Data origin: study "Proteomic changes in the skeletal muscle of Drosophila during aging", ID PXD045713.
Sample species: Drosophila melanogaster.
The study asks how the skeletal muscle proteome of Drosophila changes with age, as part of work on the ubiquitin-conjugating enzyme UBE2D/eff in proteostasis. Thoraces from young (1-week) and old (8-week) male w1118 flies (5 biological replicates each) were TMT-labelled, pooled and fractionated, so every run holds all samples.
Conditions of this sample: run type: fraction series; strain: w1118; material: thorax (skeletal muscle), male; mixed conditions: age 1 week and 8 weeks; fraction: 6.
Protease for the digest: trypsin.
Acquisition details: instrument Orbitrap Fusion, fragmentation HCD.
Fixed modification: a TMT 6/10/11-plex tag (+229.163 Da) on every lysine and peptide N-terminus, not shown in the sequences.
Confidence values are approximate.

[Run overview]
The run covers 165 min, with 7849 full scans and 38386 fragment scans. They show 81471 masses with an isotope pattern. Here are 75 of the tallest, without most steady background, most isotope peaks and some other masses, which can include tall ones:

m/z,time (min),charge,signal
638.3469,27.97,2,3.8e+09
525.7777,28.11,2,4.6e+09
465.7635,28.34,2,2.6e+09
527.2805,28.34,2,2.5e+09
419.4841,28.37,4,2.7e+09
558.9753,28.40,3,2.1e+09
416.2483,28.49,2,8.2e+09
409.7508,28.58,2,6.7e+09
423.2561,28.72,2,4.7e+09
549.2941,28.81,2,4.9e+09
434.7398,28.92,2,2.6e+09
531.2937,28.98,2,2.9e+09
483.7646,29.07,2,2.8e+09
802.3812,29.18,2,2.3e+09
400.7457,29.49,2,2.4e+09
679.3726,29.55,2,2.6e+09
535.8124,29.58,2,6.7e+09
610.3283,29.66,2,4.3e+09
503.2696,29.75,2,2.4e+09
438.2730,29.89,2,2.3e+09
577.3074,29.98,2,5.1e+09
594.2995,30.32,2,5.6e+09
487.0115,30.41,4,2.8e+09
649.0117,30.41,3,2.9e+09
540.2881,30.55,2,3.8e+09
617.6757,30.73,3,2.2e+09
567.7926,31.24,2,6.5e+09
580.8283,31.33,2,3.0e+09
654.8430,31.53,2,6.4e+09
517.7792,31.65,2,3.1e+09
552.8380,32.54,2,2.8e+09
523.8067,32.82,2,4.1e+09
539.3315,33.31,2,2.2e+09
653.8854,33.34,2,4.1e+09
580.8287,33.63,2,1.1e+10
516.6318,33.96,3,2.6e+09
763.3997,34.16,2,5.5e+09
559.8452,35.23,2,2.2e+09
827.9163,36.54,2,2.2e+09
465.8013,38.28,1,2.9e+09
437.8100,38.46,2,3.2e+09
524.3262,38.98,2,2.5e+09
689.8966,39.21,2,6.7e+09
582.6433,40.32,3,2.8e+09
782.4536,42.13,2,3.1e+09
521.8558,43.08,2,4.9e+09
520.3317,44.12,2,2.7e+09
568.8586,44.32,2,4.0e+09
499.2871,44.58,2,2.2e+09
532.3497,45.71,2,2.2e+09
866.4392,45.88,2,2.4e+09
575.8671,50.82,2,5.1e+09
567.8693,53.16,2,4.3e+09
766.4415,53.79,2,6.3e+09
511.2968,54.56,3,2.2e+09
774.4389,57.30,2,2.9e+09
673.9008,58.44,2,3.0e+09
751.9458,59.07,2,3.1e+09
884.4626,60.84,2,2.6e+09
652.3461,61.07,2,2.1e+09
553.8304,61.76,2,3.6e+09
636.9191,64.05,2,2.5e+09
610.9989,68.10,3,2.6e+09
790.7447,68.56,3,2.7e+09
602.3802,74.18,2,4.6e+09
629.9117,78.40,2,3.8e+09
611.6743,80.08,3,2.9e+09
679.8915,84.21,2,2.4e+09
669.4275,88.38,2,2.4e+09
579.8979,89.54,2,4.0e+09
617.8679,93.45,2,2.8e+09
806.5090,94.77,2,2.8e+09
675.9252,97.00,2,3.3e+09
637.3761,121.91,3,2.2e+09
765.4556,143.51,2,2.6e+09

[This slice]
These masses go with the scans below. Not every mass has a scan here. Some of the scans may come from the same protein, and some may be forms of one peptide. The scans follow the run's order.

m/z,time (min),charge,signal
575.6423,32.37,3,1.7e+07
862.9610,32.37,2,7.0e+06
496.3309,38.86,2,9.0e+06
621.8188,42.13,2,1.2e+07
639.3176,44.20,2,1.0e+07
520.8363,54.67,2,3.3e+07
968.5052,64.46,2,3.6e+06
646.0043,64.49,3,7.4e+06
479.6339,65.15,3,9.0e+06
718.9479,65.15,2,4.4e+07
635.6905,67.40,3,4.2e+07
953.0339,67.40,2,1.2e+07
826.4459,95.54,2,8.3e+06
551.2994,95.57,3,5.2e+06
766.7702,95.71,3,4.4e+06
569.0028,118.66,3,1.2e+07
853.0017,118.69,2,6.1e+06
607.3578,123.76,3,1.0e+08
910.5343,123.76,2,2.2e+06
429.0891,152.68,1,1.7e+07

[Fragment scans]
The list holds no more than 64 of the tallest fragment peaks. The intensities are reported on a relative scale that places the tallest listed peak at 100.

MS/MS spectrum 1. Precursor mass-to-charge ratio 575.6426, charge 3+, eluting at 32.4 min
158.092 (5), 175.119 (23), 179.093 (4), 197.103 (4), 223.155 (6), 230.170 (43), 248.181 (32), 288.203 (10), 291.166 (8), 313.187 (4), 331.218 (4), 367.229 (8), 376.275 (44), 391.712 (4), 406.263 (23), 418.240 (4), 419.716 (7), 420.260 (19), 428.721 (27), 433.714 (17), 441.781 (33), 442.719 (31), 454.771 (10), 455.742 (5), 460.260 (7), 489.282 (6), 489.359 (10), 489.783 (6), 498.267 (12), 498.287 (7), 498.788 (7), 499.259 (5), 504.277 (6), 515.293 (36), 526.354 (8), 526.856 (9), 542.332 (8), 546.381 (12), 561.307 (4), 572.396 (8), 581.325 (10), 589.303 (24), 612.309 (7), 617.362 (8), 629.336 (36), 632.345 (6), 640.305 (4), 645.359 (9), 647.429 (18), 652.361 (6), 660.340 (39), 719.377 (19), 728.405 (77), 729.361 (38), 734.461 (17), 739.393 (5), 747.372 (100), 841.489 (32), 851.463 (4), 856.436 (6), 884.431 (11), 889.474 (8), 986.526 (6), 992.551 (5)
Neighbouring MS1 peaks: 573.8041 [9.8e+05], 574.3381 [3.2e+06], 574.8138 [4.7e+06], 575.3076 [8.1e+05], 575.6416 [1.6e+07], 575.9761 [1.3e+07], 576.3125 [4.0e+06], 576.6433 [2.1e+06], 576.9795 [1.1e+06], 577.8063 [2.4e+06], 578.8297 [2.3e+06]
ID: TEEASHIVNPSGVR
ID confidence: confident, 99%
Not ruled out: none found
Assigned peaks: 158.09 -> y1-NH3 | 175.12 -> y1 | 230.17 -> intact tag | 331.22 -> b1 | 418.24 -> y4 | 433.71 -> b6-H2O^2+ | 442.72 -> b6^2+ | 460.26 -> b2 | 489.78 -> y9^2+ | 498.27 -> y5-NH3 | 499.26 -> b7^2+ | 515.29 -> y5 | 561.31 -> a3 | 589.30 -> b3 | 612.31 -> y6-NH3 | 629.34 -> y6 | 632.35 -> a4 | 660.34 -> b4 | 719.38 -> a5 | 728.41 -> y7 | 729.36 -> b5-H2O | 747.37 -> b5 | 841.49 -> y8 | 856.44 -> a6 | 884.43 -> b6

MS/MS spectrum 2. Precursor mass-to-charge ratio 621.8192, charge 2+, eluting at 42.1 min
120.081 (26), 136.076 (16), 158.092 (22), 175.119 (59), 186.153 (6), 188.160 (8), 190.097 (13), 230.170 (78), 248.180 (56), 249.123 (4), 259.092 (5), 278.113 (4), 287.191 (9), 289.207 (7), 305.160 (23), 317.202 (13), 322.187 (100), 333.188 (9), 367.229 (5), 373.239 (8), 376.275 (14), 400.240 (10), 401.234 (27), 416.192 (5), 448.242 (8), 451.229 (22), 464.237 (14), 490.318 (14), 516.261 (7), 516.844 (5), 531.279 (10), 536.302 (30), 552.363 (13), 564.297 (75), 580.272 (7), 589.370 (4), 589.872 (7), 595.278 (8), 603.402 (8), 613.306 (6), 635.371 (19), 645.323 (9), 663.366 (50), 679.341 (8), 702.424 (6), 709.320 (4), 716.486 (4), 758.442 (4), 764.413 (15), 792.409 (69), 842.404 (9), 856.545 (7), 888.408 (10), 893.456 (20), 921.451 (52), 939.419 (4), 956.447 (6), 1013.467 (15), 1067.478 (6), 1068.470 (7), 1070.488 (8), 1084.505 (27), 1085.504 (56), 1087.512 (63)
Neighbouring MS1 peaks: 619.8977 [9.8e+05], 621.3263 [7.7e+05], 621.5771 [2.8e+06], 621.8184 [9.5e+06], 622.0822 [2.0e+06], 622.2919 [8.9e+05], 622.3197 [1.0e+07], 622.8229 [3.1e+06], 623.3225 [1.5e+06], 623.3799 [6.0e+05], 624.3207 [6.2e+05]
ID: GNYVEEFR
ID confidence: confident, 99%
Not ruled out: none found
Assigned peaks: 120.08 -> imm. F | 136.08 -> imm. Y | 158.09 -> y1-NH3 | 175.12 -> y1 | 230.17 -> intact tag | 259.09 -> int(EE) | 278.11 -> int(NY) | 287.19 -> b1 | 305.16 -> y2-NH3 | 322.19 -> y2 | 373.24 -> a2 | 401.23 -> b2 | 451.23 -> y3 | 536.30 -> a3 | 564.30 -> b3 | 580.27 -> y4 | 613.31 -> precursor-NH3^2+ | 635.37 -> a4 | 663.37 -> b4 | 679.34 -> y5 | 764.41 -> a5 | 792.41 -> b5 | 842.40 -> y6 | 893.46 -> a6 | 921.45 -> b6 | 939.42 -> y7-NH3 | 956.45 -> y7

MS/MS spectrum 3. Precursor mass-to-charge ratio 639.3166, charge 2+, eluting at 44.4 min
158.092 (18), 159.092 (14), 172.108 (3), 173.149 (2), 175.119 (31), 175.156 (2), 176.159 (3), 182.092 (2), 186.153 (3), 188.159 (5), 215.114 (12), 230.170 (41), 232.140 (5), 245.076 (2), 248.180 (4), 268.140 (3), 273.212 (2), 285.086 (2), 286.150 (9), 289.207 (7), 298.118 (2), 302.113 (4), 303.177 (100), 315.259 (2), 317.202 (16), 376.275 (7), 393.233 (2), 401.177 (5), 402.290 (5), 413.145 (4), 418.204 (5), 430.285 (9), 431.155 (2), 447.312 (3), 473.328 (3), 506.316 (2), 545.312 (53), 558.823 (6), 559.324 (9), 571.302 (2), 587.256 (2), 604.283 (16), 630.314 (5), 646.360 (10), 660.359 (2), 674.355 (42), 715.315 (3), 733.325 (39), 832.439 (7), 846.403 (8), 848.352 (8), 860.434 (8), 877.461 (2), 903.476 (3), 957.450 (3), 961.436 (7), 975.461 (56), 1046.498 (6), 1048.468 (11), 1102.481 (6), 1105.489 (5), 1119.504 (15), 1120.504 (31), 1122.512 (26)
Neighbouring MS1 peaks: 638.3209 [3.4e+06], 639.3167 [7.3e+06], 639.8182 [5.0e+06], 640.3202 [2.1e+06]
ID: SLDEWDAGR
ID confidence: confident, 99%
Not ruled out: none found
Assigned peaks: 158.09 -> y1-NH3 | 159.09 -> imm. W | 175.12 -> y1 | 215.11 -> y2-NH3 | 230.17 -> intact tag | 232.14 -> y2 | 245.08 -> int(DE) | 286.15 -> y3-NH3 | 289.21 -> a1 | 302.11 -> int(WD) | 303.18 -> y3 | 317.20 -> b1 | 401.18 -> y4-NH3 | 402.29 -> a2 | 413.15 -> int(DEW-H2O) | 418.20 -> y4 | 430.29 -> b2 | 431.16 -> int(DEW) | 545.31 -> b3 | 587.26 -> y5-NH3 | 604.28 -> y5 | 630.31 -> precursor-H2O^2+ | 646.36 -> a4 | 674.36 -> b4 | 715.32 -> y6-H2O | 733.33 -> y6 | 832.44 -> a5 | 848.35 -> y7 | 860.43 -> b5 | 957.45 -> b6-H2O | 961.44 -> y8 | 975.46 -> b6 | 1046.50 -> b7

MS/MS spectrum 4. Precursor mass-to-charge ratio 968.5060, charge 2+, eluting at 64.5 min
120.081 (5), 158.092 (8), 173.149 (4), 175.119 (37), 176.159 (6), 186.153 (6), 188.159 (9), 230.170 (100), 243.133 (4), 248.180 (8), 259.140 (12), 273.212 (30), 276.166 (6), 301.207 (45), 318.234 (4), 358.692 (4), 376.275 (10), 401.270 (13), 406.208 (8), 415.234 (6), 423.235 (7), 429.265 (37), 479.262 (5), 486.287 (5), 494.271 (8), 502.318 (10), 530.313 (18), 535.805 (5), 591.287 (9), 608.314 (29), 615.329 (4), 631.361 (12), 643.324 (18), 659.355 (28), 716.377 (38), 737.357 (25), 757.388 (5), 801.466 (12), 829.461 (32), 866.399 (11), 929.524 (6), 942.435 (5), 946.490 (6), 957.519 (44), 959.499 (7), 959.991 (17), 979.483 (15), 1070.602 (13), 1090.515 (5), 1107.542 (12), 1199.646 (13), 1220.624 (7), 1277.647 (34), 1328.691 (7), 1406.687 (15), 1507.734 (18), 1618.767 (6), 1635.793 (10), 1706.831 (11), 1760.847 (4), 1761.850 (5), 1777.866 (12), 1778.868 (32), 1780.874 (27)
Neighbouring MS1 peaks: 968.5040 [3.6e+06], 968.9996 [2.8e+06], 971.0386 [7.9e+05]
ID: AQTEGLQLEENAFTR
ID confidence: confident, 99%
Not ruled out: none found
Assigned peaks: 120.08 -> imm. F | 158.09 -> y1-NH3 | 175.12 -> y1 | 230.17 -> intact tag | 243.13 -> int(LE) | 259.14 -> y2-NH3 | 273.21 -> a1 | 276.17 -> y2 | 301.21 -> b1 | 401.27 -> a2 | 406.21 -> y3-NH3 | 423.24 -> y3 | 429.27 -> b2 | 494.27 -> y4 | 502.32 -> a3 | 530.31 -> b3 | 591.29 -> y5-NH3 | 608.31 -> y5 | 631.36 -> a4 | 659.36 -> b4 | 716.38 -> b5 | 737.36 -> y6 | 801.47 -> a6 | 829.46 -> b6 | 866.40 -> y7 | 929.52 -> a7 | 957.52 -> b7 | 959.50 -> precursor-H2O^2+ | 959.99 -> precursor-NH3^2+ | 979.48 -> y8 | 1070.60 -> b8 | 1090.52 -> y9-NH3 | 1107.54 -> y9 | 1199.65 -> b9 | 1220.62 -> y10 | 1277.65 -> y11 | 1328.69 -> b10 | 1406.69 -> y12 | 1507.73 -> y13 | 1618.77 -> y14-NH3 | 1635.79 -> y14

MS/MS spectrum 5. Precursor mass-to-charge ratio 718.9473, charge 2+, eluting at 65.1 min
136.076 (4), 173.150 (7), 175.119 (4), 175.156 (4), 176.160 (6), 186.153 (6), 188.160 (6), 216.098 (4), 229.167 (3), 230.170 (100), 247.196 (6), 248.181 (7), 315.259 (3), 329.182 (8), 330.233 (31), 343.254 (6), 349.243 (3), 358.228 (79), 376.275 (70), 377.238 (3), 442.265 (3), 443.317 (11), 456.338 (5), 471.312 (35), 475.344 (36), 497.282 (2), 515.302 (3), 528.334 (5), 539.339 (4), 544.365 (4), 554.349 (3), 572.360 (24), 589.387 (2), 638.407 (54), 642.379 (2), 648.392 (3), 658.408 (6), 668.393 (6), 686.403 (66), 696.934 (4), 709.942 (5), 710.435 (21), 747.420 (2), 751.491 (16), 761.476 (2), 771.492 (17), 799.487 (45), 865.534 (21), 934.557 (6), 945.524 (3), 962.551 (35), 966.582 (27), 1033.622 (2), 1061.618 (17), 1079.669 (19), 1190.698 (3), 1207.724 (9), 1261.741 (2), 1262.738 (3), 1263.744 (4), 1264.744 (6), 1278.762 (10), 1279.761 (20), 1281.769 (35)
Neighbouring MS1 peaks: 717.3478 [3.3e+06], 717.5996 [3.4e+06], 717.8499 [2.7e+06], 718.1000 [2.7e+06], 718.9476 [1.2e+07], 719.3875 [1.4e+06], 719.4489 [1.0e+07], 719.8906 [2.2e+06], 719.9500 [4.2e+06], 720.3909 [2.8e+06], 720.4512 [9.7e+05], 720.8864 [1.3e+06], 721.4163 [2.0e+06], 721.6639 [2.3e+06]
ID: QLTNIYVK
ID confidence: confident, 99%
Not ruled out: none found
Assigned peaks: 136.08 -> imm. Y | 216.10 -> int(TN) | 230.17 -> intact tag | 329.18 -> int(LTN) | 330.23 -> a1 | 358.23 -> b1 | 376.28 -> y1 | 442.27 -> int(LTNI) | 443.32 -> a2 | 471.31 -> b2 | 475.34 -> y2 | 544.37 -> a3 | 554.35 -> b3-H2O | 572.36 -> b3 | 638.41 -> y3 | 658.41 -> a4 | 668.39 -> b4-H2O | 686.40 -> b4 | 709.94 -> precursor-H2O^2+ | 710.44 -> precursor-NH3^2+ | 751.49 -> y4 | 771.49 -> a5 | 799.49 -> b5 | 865.53 -> y5 | 934.56 -> a6 | 945.52 -> b6-NH3 | 962.55 -> b6 | 966.58 -> y6 | 1033.62 -> a7 | 1061.62 -> b7 | 1079.67 -> y7

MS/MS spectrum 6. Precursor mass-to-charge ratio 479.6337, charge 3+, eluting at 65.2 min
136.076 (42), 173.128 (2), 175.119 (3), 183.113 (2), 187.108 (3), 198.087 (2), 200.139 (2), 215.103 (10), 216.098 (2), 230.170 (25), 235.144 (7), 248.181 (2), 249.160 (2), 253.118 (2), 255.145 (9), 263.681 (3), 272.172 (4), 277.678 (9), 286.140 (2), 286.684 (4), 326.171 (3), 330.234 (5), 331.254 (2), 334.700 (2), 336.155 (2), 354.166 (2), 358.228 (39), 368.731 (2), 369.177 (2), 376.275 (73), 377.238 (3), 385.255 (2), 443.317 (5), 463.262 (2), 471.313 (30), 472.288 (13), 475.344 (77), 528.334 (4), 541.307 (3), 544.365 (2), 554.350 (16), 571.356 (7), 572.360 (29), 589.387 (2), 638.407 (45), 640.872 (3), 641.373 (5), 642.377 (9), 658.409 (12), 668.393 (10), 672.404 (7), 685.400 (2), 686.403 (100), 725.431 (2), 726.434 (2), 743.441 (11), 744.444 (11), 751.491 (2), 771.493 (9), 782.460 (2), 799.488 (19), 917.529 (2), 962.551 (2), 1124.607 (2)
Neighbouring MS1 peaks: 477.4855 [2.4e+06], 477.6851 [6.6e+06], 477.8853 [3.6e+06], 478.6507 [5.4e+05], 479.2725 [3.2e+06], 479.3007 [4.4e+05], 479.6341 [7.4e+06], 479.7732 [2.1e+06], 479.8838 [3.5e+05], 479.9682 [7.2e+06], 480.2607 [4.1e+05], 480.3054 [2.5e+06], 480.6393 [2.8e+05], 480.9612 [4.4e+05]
The same neutral mass as scan 5, at another charge and at about the same time. The peaks in common include scan 5's b3, b4, b5, b6, y1, y2, y3 and y4.
ID: QLTNIYVK
ID confidence: confident, 99%
Not ruled out: none found
Assigned peaks: 136.08 -> imm. Y | 198.09 -> int(TN-H2O) | 216.10 -> int(TN) | 230.17 -> intact tag | 330.23 -> a1 | 358.23 -> b1 | 376.28 -> y1 | 443.32 -> a2 | 471.31 -> b2 | 475.34 -> y2 | 544.37 -> a3 | 554.35 -> b3-H2O | 572.36 -> b3 | 638.41 -> y3 | 658.41 -> a4 | 668.39 -> b4-H2O | 686.40 -> b4 | 751.49 -> y4 | 771.49 -> a5 | 782.46 -> b5-NH3 | 799.49 -> b5 | 962.55 -> b6

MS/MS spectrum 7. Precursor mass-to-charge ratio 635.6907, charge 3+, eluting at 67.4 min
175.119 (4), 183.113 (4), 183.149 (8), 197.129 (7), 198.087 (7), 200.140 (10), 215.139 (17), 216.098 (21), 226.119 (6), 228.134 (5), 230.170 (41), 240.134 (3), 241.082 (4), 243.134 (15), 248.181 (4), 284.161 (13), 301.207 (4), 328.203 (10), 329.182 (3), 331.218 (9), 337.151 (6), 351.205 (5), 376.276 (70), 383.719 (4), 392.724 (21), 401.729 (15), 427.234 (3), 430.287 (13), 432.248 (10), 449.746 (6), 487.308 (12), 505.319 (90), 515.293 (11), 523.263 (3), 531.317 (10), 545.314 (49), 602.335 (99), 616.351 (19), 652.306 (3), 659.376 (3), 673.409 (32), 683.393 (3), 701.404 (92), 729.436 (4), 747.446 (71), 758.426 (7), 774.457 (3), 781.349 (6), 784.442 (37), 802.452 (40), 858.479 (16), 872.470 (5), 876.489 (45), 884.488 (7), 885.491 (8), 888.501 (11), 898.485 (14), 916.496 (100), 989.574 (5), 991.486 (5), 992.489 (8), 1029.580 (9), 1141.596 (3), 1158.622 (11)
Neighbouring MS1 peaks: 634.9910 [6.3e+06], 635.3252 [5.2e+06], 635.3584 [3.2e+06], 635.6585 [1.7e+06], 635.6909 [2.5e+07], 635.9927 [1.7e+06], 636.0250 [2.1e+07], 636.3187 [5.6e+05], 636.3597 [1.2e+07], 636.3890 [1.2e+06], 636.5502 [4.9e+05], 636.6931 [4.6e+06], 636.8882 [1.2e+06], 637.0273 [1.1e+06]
ID: TVDGVTNIELEEK
ID confidence: confident, 99%
Not ruled out: none found
Assigned peaks: 198.09 -> int(TN-H2O) | 200.14 -> int(NI-CO) | 215.14 -> int(IE-CO) | 216.10 -> int(TN) | 228.13 -> int(NI) | 230.17 -> intact tag | 243.13 -> int(IE) | 329.18 -> int(TNI) | 331.22 -> b1 | 376.28 -> y1 | 430.29 -> b2 | 487.31 -> y2-H2O | 505.32 -> y2 | 545.31 -> b3 | 602.34 -> b4 | 616.35 -> y3-H2O | 673.41 -> a5 | 683.39 -> b5-H2O | 701.40 -> b5 | 729.44 -> y4-H2O | 747.45 -> y4 | 774.46 -> a6 | 784.44 -> b6-H2O | 802.45 -> b6 | 858.48 -> y5-H2O | 876.49 -> y5 | 888.50 -> a7 | 898.49 -> b7-H2O | 916.50 -> b7 | 989.57 -> y6 | 1029.58 -> b8 | 1141.60 -> b9-NH3 | 1158.62 -> b9

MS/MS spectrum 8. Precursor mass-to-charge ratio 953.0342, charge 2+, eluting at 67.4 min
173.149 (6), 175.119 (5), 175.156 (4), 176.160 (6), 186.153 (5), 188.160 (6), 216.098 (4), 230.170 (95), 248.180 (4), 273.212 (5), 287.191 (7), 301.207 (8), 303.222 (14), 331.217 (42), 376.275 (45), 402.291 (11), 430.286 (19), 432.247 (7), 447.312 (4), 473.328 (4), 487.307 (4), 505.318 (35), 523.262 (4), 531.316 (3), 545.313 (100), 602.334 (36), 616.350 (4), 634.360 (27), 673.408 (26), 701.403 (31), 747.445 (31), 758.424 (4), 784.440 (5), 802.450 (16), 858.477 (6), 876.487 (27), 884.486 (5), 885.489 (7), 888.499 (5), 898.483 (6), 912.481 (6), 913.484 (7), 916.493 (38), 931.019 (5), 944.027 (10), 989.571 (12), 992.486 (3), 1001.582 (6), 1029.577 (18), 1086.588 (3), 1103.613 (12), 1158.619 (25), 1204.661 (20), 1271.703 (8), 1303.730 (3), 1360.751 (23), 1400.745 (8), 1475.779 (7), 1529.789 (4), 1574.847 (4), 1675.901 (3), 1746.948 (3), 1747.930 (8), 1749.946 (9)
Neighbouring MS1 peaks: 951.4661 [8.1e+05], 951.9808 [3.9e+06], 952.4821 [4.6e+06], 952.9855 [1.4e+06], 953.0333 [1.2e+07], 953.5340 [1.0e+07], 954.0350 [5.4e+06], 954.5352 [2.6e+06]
Same neutral mass as scan 7, in a different charge state and at about the same time. Recurring here: scan 7's b7, b8, b9, y1, y2, y4, y5 and y6.
ID: TVDGVTNIELEEK
ID confidence: confident, 99%
Not ruled out: none found
Assigned peaks: 216.10 -> int(TN) | 230.17 -> intact tag | 303.22 -> a1 | 331.22 -> b1 | 376.28 -> y1 | 402.29 -> a2 | 430.29 -> b2 | 487.31 -> y2-H2O | 505.32 -> y2 | 545.31 -> b3 | 602.33 -> b4 | 616.35 -> y3-H2O | 634.36 -> y3 | 673.41 -> a5 | 701.40 -> b5 | 747.45 -> y4 | 784.44 -> b6-H2O | 802.45 -> b6 | 858.48 -> y5-H2O | 876.49 -> y5 | 888.50 -> a7 | 898.48 -> b7-H2O | 916.49 -> b7 | 944.03 -> precursor-H2O^2+ | 989.57 -> y6 | 1001.58 -> a8 | 1029.58 -> b8 | 1086.59 -> y7-NH3 | 1103.61 -> y7 | 1158.62 -> b9 | 1204.66 -> y8 | 1271.70 -> b10 | 1303.73 -> y9 | 1360.75 -> y10 | 1400.75 -> b11 | 1475.78 -> y11 | 1529.79 -> b12 | 1574.85 -> y12

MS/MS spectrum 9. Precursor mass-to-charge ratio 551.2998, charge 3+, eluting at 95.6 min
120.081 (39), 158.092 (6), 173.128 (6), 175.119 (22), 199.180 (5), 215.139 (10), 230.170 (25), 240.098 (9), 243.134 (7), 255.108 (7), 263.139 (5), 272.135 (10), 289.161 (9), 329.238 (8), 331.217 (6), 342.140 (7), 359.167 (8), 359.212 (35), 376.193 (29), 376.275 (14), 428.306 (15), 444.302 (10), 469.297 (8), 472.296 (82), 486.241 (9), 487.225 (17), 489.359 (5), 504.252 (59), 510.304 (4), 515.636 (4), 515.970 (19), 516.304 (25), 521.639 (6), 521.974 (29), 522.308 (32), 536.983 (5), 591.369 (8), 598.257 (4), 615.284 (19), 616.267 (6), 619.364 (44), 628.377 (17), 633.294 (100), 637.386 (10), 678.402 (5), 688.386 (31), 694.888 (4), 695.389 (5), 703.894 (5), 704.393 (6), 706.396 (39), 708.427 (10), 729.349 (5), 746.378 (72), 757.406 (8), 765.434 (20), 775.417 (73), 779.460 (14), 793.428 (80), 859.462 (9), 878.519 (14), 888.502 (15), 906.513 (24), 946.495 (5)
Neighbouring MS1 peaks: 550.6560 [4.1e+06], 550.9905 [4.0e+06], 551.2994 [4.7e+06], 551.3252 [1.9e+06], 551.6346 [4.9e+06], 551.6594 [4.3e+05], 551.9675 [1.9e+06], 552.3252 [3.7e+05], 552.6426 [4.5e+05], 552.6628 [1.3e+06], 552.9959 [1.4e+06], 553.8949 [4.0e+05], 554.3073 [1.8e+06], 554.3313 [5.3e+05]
ID: ELFSSLLEQSNR
ID confidence: confident, 99%
Not ruled out: none found
Assigned peaks: 120.08 -> imm. F | 158.09 -> y1-NH3 | 175.12 -> y1 | 215.14 -> int(LE-CO) | 230.17 -> intact tag | 243.13 -> int(LE) | 272.14 -> y2-NH3 | 289.16 -> y2 | 331.22 -> a1 | 359.17 -> y3-NH3 | 359.21 -> b1 | 376.19 -> y3 | 444.30 -> a2 | 472.30 -> b2 | 486.24 -> y4-H2O | 487.23 -> y4-NH3 | 504.25 -> y4 | 591.37 -> a3 | 615.28 -> y5-H2O | 616.27 -> y5-NH3 | 619.36 -> b3 | 633.29 -> y5 | 678.40 -> a4 | 688.39 -> b4-H2O | 706.40 -> b4 | 729.35 -> y6-NH3 | 746.38 -> y6 | 765.43 -> a5 | 775.42 -> b5-H2O | 793.43 -> b5 | 859.46 -> y7 | 878.52 -> a6 | 888.50 -> b6-H2O | 906.51 -> b6 | 946.50 -> y8

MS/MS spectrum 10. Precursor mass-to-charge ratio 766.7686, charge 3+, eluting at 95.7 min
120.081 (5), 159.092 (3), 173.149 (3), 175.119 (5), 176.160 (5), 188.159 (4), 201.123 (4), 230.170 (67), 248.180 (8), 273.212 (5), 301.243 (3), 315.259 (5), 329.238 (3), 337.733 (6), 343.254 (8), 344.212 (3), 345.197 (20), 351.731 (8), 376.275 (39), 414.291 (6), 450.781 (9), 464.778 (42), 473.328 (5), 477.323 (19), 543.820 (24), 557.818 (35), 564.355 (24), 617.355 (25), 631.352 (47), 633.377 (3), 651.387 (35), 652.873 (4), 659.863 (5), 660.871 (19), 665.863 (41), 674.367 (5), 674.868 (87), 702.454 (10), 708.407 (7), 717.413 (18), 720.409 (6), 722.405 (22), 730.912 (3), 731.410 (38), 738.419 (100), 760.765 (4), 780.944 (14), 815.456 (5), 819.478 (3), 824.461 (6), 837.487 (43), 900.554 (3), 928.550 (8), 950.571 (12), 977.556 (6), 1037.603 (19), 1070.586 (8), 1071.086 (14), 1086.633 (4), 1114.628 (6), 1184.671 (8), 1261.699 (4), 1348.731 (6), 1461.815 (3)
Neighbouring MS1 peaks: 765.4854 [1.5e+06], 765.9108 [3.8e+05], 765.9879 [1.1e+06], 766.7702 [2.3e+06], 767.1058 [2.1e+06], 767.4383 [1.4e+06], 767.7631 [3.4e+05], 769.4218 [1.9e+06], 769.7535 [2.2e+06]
ID: DKPEWFSLVSSSTK
ID confidence: confident, 99%
Not ruled out: none found
Assigned peaks: 120.08 -> imm. F | 159.09 -> imm. W | 201.12 -> int(SL) | 230.17 -> intact tag | 345.20 -> b1 | 351.73 -> b2^2+ | 376.28 -> y1 | 464.78 -> b4^2+ | 477.32 -> y2 | 557.82 -> b5^2+ | 564.36 -> y3 | 631.35 -> b6^2+ | 633.38 -> y4-H2O | 651.39 -> y4 | 665.86 -> b7-H2O^2+ | 674.87 -> b7^2+ | 702.45 -> b2 | 720.41 -> y5-H2O | 722.41 -> b8-H2O^2+ | 731.41 -> b8^2+ | 738.42 -> y5 | 760.77 -> precursor-H2O^3+ | 780.94 -> b9^2+ | 815.46 -> b10-H2O^2+ | 819.48 -> y6-H2O | 824.46 -> b10^2+ | 837.49 -> y6 | 900.55 -> a4 | 928.55 -> b4 | 950.57 -> y7 | 977.56 -> y13^2+ | 1037.60 -> y8 | 1086.63 -> a5 | 1114.63 -> b5 | 1184.67 -> y9 | 1261.70 -> b6 | 1348.73 -> b7 | 1461.82 -> b8

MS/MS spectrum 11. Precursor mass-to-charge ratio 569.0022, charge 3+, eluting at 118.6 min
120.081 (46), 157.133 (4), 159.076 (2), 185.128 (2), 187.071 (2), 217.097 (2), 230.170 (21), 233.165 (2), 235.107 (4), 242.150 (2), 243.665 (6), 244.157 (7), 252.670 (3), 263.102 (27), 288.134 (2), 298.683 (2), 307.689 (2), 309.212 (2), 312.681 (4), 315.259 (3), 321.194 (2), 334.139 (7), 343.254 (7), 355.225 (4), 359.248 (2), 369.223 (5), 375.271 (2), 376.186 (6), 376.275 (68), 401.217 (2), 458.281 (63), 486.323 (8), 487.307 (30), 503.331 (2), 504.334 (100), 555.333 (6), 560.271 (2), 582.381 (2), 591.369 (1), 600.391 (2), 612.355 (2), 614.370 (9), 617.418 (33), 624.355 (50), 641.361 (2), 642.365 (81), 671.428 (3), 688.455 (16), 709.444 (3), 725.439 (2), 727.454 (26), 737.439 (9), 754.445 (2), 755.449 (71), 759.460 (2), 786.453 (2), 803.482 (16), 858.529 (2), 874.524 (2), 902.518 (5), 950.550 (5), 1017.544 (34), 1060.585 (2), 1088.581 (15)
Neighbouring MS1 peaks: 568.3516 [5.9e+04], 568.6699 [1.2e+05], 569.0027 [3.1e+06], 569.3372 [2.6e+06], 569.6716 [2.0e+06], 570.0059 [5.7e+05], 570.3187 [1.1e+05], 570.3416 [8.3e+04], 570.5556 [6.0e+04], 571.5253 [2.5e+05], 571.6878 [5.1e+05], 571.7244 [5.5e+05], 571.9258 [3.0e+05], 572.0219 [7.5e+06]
ID: LDPSIFDALQK
ID confidence: confident, 99%
Not ruled out: none found
Assigned peaks: 120.08 -> imm. F | 157.13 -> int(AL-CO) | 159.08 -> int(DA-CO) | 185.13 -> int(AL) | 187.07 -> int(DA) | 230.17 -> intact tag | 235.11 -> int(FD-CO) | 242.15 -> int(LQ) | 244.16 -> y2-NH3^2+ | 252.67 -> y2^2+ | 263.10 -> int(FD) | 309.21 -> y3^2+ | 315.26 -> a1 | 334.14 -> int(FDA) | 343.25 -> b1 | 359.25 -> y1-NH3 | 376.19 -> int(IFD) | 376.28 -> y1 | 458.28 -> b2 | 486.32 -> y2-H2O | 487.31 -> y2-NH3 | 504.33 -> y2 | 555.33 -> b3 | 560.27 -> int(PSIFD) | 600.39 -> y3-NH3 | 614.37 -> a4 | 617.42 -> y3 | 642.37 -> b4 | 671.43 -> y4-NH3 | 688.46 -> y4 | 727.45 -> a5 | 737.44 -> b5-H2O | 755.45 -> b5 | 786.45 -> y5-NH3 | 803.48 -> y5 | 874.52 -> a6 | 902.52 -> b6 | 950.55 -> y6 | 1017.54 -> b7 | 1060.59 -> a8 | 1088.58 -> b8

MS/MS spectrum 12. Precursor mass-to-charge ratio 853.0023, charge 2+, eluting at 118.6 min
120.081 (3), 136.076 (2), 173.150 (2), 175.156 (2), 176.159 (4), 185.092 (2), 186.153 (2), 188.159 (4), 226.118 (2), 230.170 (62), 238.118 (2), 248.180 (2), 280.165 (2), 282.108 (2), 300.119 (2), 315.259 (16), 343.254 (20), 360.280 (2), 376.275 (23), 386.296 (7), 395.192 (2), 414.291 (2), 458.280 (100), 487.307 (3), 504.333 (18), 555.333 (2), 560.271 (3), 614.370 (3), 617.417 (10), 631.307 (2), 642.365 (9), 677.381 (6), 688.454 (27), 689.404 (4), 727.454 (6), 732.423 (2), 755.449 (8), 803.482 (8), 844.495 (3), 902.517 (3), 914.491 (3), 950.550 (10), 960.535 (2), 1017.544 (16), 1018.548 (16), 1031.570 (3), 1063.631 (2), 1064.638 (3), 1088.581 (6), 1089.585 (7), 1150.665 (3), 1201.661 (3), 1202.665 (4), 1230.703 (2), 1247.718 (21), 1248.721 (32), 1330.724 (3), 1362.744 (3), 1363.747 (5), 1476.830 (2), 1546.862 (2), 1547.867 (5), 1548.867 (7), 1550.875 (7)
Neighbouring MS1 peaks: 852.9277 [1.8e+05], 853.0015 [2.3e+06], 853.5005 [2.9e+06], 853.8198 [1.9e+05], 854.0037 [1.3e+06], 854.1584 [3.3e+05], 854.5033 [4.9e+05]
Same neutral mass as scan 11, at another charge and at about the same time. Recurring here: that scan's b7, b8, y1, y2, y3, y4, y5 and y6.
ID: LDPSIFDALQK
ID confidence: confident, 99%
Not ruled out: none found
Assigned peaks: 120.08 -> imm. F | 185.09 -> int(PS) | 230.17 -> intact tag | 282.11 -> int(DPS-H2O) | 300.12 -> int(DPS) | 315.26 -> a1 | 343.25 -> b1 | 376.28 -> y1 | 458.28 -> b2 | 487.31 -> y2-NH3 | 504.33 -> y2 | 555.33 -> b3 | 560.27 -> int(PSIFD) | 614.37 -> a4 | 617.42 -> y3 | 631.31 -> int(PSIFDA) | 642.37 -> b4 | 688.45 -> y4 | 727.45 -> a5 | 755.45 -> b5 | 803.48 -> y5 | 902.52 -> b6 | 950.55 -> y6 | 1017.54 -> b7 | 1018.55 -> b7 iso1 | 1063.63 -> y7 | 1064.64 -> y7 iso1 | 1088.58 -> b8 | 1089.59 -> b8 iso1 | 1150.67 -> y8 | 1201.66 -> b9 | 1247.72 -> y9 | 1248.72 -> y9 iso1 | 1362.74 -> y10

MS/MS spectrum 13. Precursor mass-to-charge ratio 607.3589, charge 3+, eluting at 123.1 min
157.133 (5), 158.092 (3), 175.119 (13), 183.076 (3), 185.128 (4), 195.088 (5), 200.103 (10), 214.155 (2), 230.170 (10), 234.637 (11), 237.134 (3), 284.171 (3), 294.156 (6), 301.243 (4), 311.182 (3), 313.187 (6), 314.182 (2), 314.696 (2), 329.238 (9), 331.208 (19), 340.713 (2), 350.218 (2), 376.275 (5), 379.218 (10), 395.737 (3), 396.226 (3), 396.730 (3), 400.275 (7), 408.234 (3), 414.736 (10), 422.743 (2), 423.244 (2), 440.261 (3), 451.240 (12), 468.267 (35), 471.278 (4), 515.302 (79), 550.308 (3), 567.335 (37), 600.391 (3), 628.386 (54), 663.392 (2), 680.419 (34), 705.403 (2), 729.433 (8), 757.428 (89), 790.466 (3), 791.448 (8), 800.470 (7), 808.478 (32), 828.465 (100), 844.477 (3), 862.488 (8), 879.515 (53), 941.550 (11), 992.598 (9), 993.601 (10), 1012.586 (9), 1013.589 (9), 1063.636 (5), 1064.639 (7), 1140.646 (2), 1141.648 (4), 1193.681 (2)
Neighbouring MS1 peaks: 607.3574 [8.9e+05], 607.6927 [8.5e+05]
ID: VADIEAIAQLVHGVR
ID confidence: confident, 99%
Not ruled out: none found
Assigned peaks: 157.13 -> int(AI-CO) | 158.09 -> y1-NH3 | 175.12 -> y1 | 185.13 -> int(AI) | 195.09 -> int(HG) | 200.10 -> int(AQ) | 230.17 -> intact tag | 234.64 -> y4^2+ | 237.13 -> int(VH) | 284.17 -> y5^2+ | 294.16 -> int(VHG) | 301.24 -> a1 | 313.19 -> int(IAQ) | 314.18 -> y3-NH3 | 329.24 -> b1 | 331.21 -> y3 | 340.71 -> y6^2+ | 350.22 -> int(LVH) | 396.23 -> y7-NH3^2+ | 400.28 -> b2 | 440.26 -> y8^2+ | 451.24 -> y4-NH3 | 468.27 -> y4 | 515.30 -> b3 | 550.31 -> y5-NH3 | 567.34 -> y5 | 600.39 -> a4 | 628.39 -> b4 | 663.39 -> y6-NH3 | 680.42 -> y6 | 729.43 -> a5 | 757.43 -> b5 | 791.45 -> y7-NH3 | 800.47 -> a6 | 808.48 -> y7 | 828.47 -> b6 | 862.49 -> y8-NH3 | 879.52 -> y8 | 941.55 -> b7 | 992.60 -> y9 | 993.60 -> y9 iso1 | 1012.59 -> b8 | 1013.59 -> b8 iso1 | 1063.64 -> y10 | 1064.64 -> y10 iso1 | 1140.65 -> b9

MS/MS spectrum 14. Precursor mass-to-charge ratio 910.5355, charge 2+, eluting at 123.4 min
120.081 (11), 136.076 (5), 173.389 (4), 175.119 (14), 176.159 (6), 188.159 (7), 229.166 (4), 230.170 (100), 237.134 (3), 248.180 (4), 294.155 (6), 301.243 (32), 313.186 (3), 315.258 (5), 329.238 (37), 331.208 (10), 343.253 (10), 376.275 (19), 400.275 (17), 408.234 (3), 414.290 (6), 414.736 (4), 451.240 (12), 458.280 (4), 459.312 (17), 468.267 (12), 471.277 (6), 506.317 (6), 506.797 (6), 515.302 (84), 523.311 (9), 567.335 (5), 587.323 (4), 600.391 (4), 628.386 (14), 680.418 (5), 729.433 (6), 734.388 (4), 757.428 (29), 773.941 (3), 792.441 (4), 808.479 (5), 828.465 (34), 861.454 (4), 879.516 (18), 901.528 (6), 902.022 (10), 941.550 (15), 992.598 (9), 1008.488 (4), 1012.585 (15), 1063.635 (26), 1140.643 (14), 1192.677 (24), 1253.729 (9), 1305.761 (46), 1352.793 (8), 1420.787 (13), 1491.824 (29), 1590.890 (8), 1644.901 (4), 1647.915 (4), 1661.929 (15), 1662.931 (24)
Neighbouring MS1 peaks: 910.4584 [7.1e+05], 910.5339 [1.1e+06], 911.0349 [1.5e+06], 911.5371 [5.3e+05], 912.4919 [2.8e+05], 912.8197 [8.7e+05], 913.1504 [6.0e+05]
Same neutral mass as scan 13, at another charge and at about the same time. Recurring here: scan 13's y3, y4, y5, y6, y7, y8, y9 and y10.
ID: VADIEAIAQLVHGVR
ID confidence: confident, 99%
Not ruled out: none found
Assigned peaks: 175.12 -> y1 | 230.17 -> intact tag | 237.13 -> int(VH) | 294.16 -> int(VHG) | 301.24 -> a1 | 313.19 -> int(IAQ) | 329.24 -> b1 | 331.21 -> y3 | 400.28 -> b2 | 451.24 -> y4-NH3 | 468.27 -> y4 | 515.30 -> b3 | 567.34 -> y5 | 600.39 -> a4 | 628.39 -> b4 | 680.42 -> y6 | 729.43 -> a5 | 757.43 -> b5 | 773.94 -> b13^2+ | 808.48 -> y7 | 828.47 -> b6 | 879.52 -> y8 | 901.53 -> precursor-H2O^2+ | 902.02 -> precursor-NH3^2+ | 941.55 -> b7 | 992.60 -> y9 | 1012.59 -> b8 | 1063.64 -> y10 | 1140.64 -> b9 | 1192.68 -> y11 | 1253.73 -> b10 | 1305.76 -> y12 | 1352.79 -> b11 | 1420.79 -> y13 | 1491.82 -> y14

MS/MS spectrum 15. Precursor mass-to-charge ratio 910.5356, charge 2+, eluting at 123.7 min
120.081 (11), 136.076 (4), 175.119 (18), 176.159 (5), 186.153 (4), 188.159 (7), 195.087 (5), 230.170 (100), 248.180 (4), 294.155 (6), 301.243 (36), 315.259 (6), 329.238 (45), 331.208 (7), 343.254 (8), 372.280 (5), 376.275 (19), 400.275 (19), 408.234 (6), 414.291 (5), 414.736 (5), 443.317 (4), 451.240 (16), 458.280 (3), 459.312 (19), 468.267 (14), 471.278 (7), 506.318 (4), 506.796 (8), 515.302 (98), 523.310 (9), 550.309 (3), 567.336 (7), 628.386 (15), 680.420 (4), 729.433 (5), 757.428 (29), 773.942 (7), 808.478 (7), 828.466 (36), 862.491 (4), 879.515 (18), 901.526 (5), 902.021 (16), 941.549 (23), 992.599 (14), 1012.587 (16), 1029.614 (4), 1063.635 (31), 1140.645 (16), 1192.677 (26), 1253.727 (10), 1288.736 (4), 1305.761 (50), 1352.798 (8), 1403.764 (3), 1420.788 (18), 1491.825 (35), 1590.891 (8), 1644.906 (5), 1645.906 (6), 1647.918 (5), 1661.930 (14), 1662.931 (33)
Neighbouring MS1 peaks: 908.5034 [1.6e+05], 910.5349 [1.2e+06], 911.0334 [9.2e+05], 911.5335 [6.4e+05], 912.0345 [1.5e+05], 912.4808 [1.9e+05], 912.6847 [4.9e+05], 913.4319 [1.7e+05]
The same precursor as scan 14 and at about the same time. Shared peaks include scan 14's y7, y8, y9, y10, y11, y12, y13 and y14.
ID: VADIEAIAQLVHGVR
ID confidence: confident, 99%
Not ruled out: none found
Assigned peaks: 175.12 -> y1 | 195.09 -> int(HG) | 230.17 -> intact tag | 294.16 -> int(VHG) | 301.24 -> a1 | 329.24 -> b1 | 331.21 -> y3 | 372.28 -> a2 | 400.28 -> b2 | 451.24 -> y4-NH3 | 468.27 -> y4 | 515.30 -> b3 | 550.31 -> y5-NH3 | 567.34 -> y5 | 628.39 -> b4 | 680.42 -> y6 | 729.43 -> a5 | 757.43 -> b5 | 773.94 -> b13^2+ | 808.48 -> y7 | 828.47 -> b6 | 862.49 -> y8-NH3 | 879.52 -> y8 | 901.53 -> precursor-H2O^2+ | 902.02 -> precursor-NH3^2+ | 941.55 -> b7 | 992.60 -> y9 | 1012.59 -> b8 | 1063.64 -> y10 | 1140.65 -> b9 | 1192.68 -> y11 | 1253.73 -> b10 | 1288.74 -> y12-NH3 | 1305.76 -> y12 | 1352.80 -> b11 | 1403.76 -> y13-NH3 | 1420.79 -> y13 | 1491.83 -> y14

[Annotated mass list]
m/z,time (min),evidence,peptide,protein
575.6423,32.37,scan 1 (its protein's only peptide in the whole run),TEEASHIVNPSGVR,FI18814p1 (Q8IM93) (rests on one peptide)
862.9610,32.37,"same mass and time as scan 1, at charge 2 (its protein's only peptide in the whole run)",TEEASHIVNPSGVR,FI18814p1 (Q8IM93) (rests on one peptide)
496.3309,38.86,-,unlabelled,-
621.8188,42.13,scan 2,GNYVEEFR,Fmr1
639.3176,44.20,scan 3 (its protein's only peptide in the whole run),SLDEWDAGR,Mpv17 (rests on one peptide)
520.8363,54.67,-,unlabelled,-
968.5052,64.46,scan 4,AQTEGLQLEENAFTR,pont
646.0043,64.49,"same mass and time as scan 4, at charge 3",AQTEGLQLEENAFTR,pont
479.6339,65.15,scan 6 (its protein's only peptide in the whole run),QLTNIYVK,ATP-dependent Clp protease proteolytic subunit (A0AN48) (rests on one peptide)
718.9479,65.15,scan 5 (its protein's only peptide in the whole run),QLTNIYVK,ATP-dependent Clp protease proteolytic subunit (A0AN48) (rests on one peptide)
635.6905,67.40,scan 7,TVDGVTNIELEEK,Fmr1
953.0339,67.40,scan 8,TVDGVTNIELEEK,Fmr1
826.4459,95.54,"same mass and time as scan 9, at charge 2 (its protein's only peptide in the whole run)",ELFSSLLEQSNR,CHKov2 (rests on one peptide)
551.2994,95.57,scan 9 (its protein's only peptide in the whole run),ELFSSLLEQSNR,CHKov2 (rests on one peptide)
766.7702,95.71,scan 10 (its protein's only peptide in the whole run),DKPEWFSLVSSSTK,Glutathione S-transferase omega class (D1KS75) (rests on one peptide)
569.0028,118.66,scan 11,LDPSIFDALQK,pont
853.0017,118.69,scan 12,LDPSIFDALQK,pont
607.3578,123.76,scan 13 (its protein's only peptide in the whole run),VADIEAIAQLVHGVR,Cth (rests on one peptide)
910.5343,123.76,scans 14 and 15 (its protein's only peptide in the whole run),VADIEAIAQLVHGVR,Cth (rests on one peptide)
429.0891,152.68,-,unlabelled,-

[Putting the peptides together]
- Scans 2, 7 and 8: 2 peptides of Fragile X messenger ribonucleoprotein 1 homolog (Fmr1, Q9NFU0). These scans cover residues 220-227 and 249-261 of its 684 residues.
- Scans 4, 11 and 12: 2 peptides of RuvB-like helicase 1 (pont, Q9VH07). These scans cover residues 172-182 and 379-393 of its 456 residues.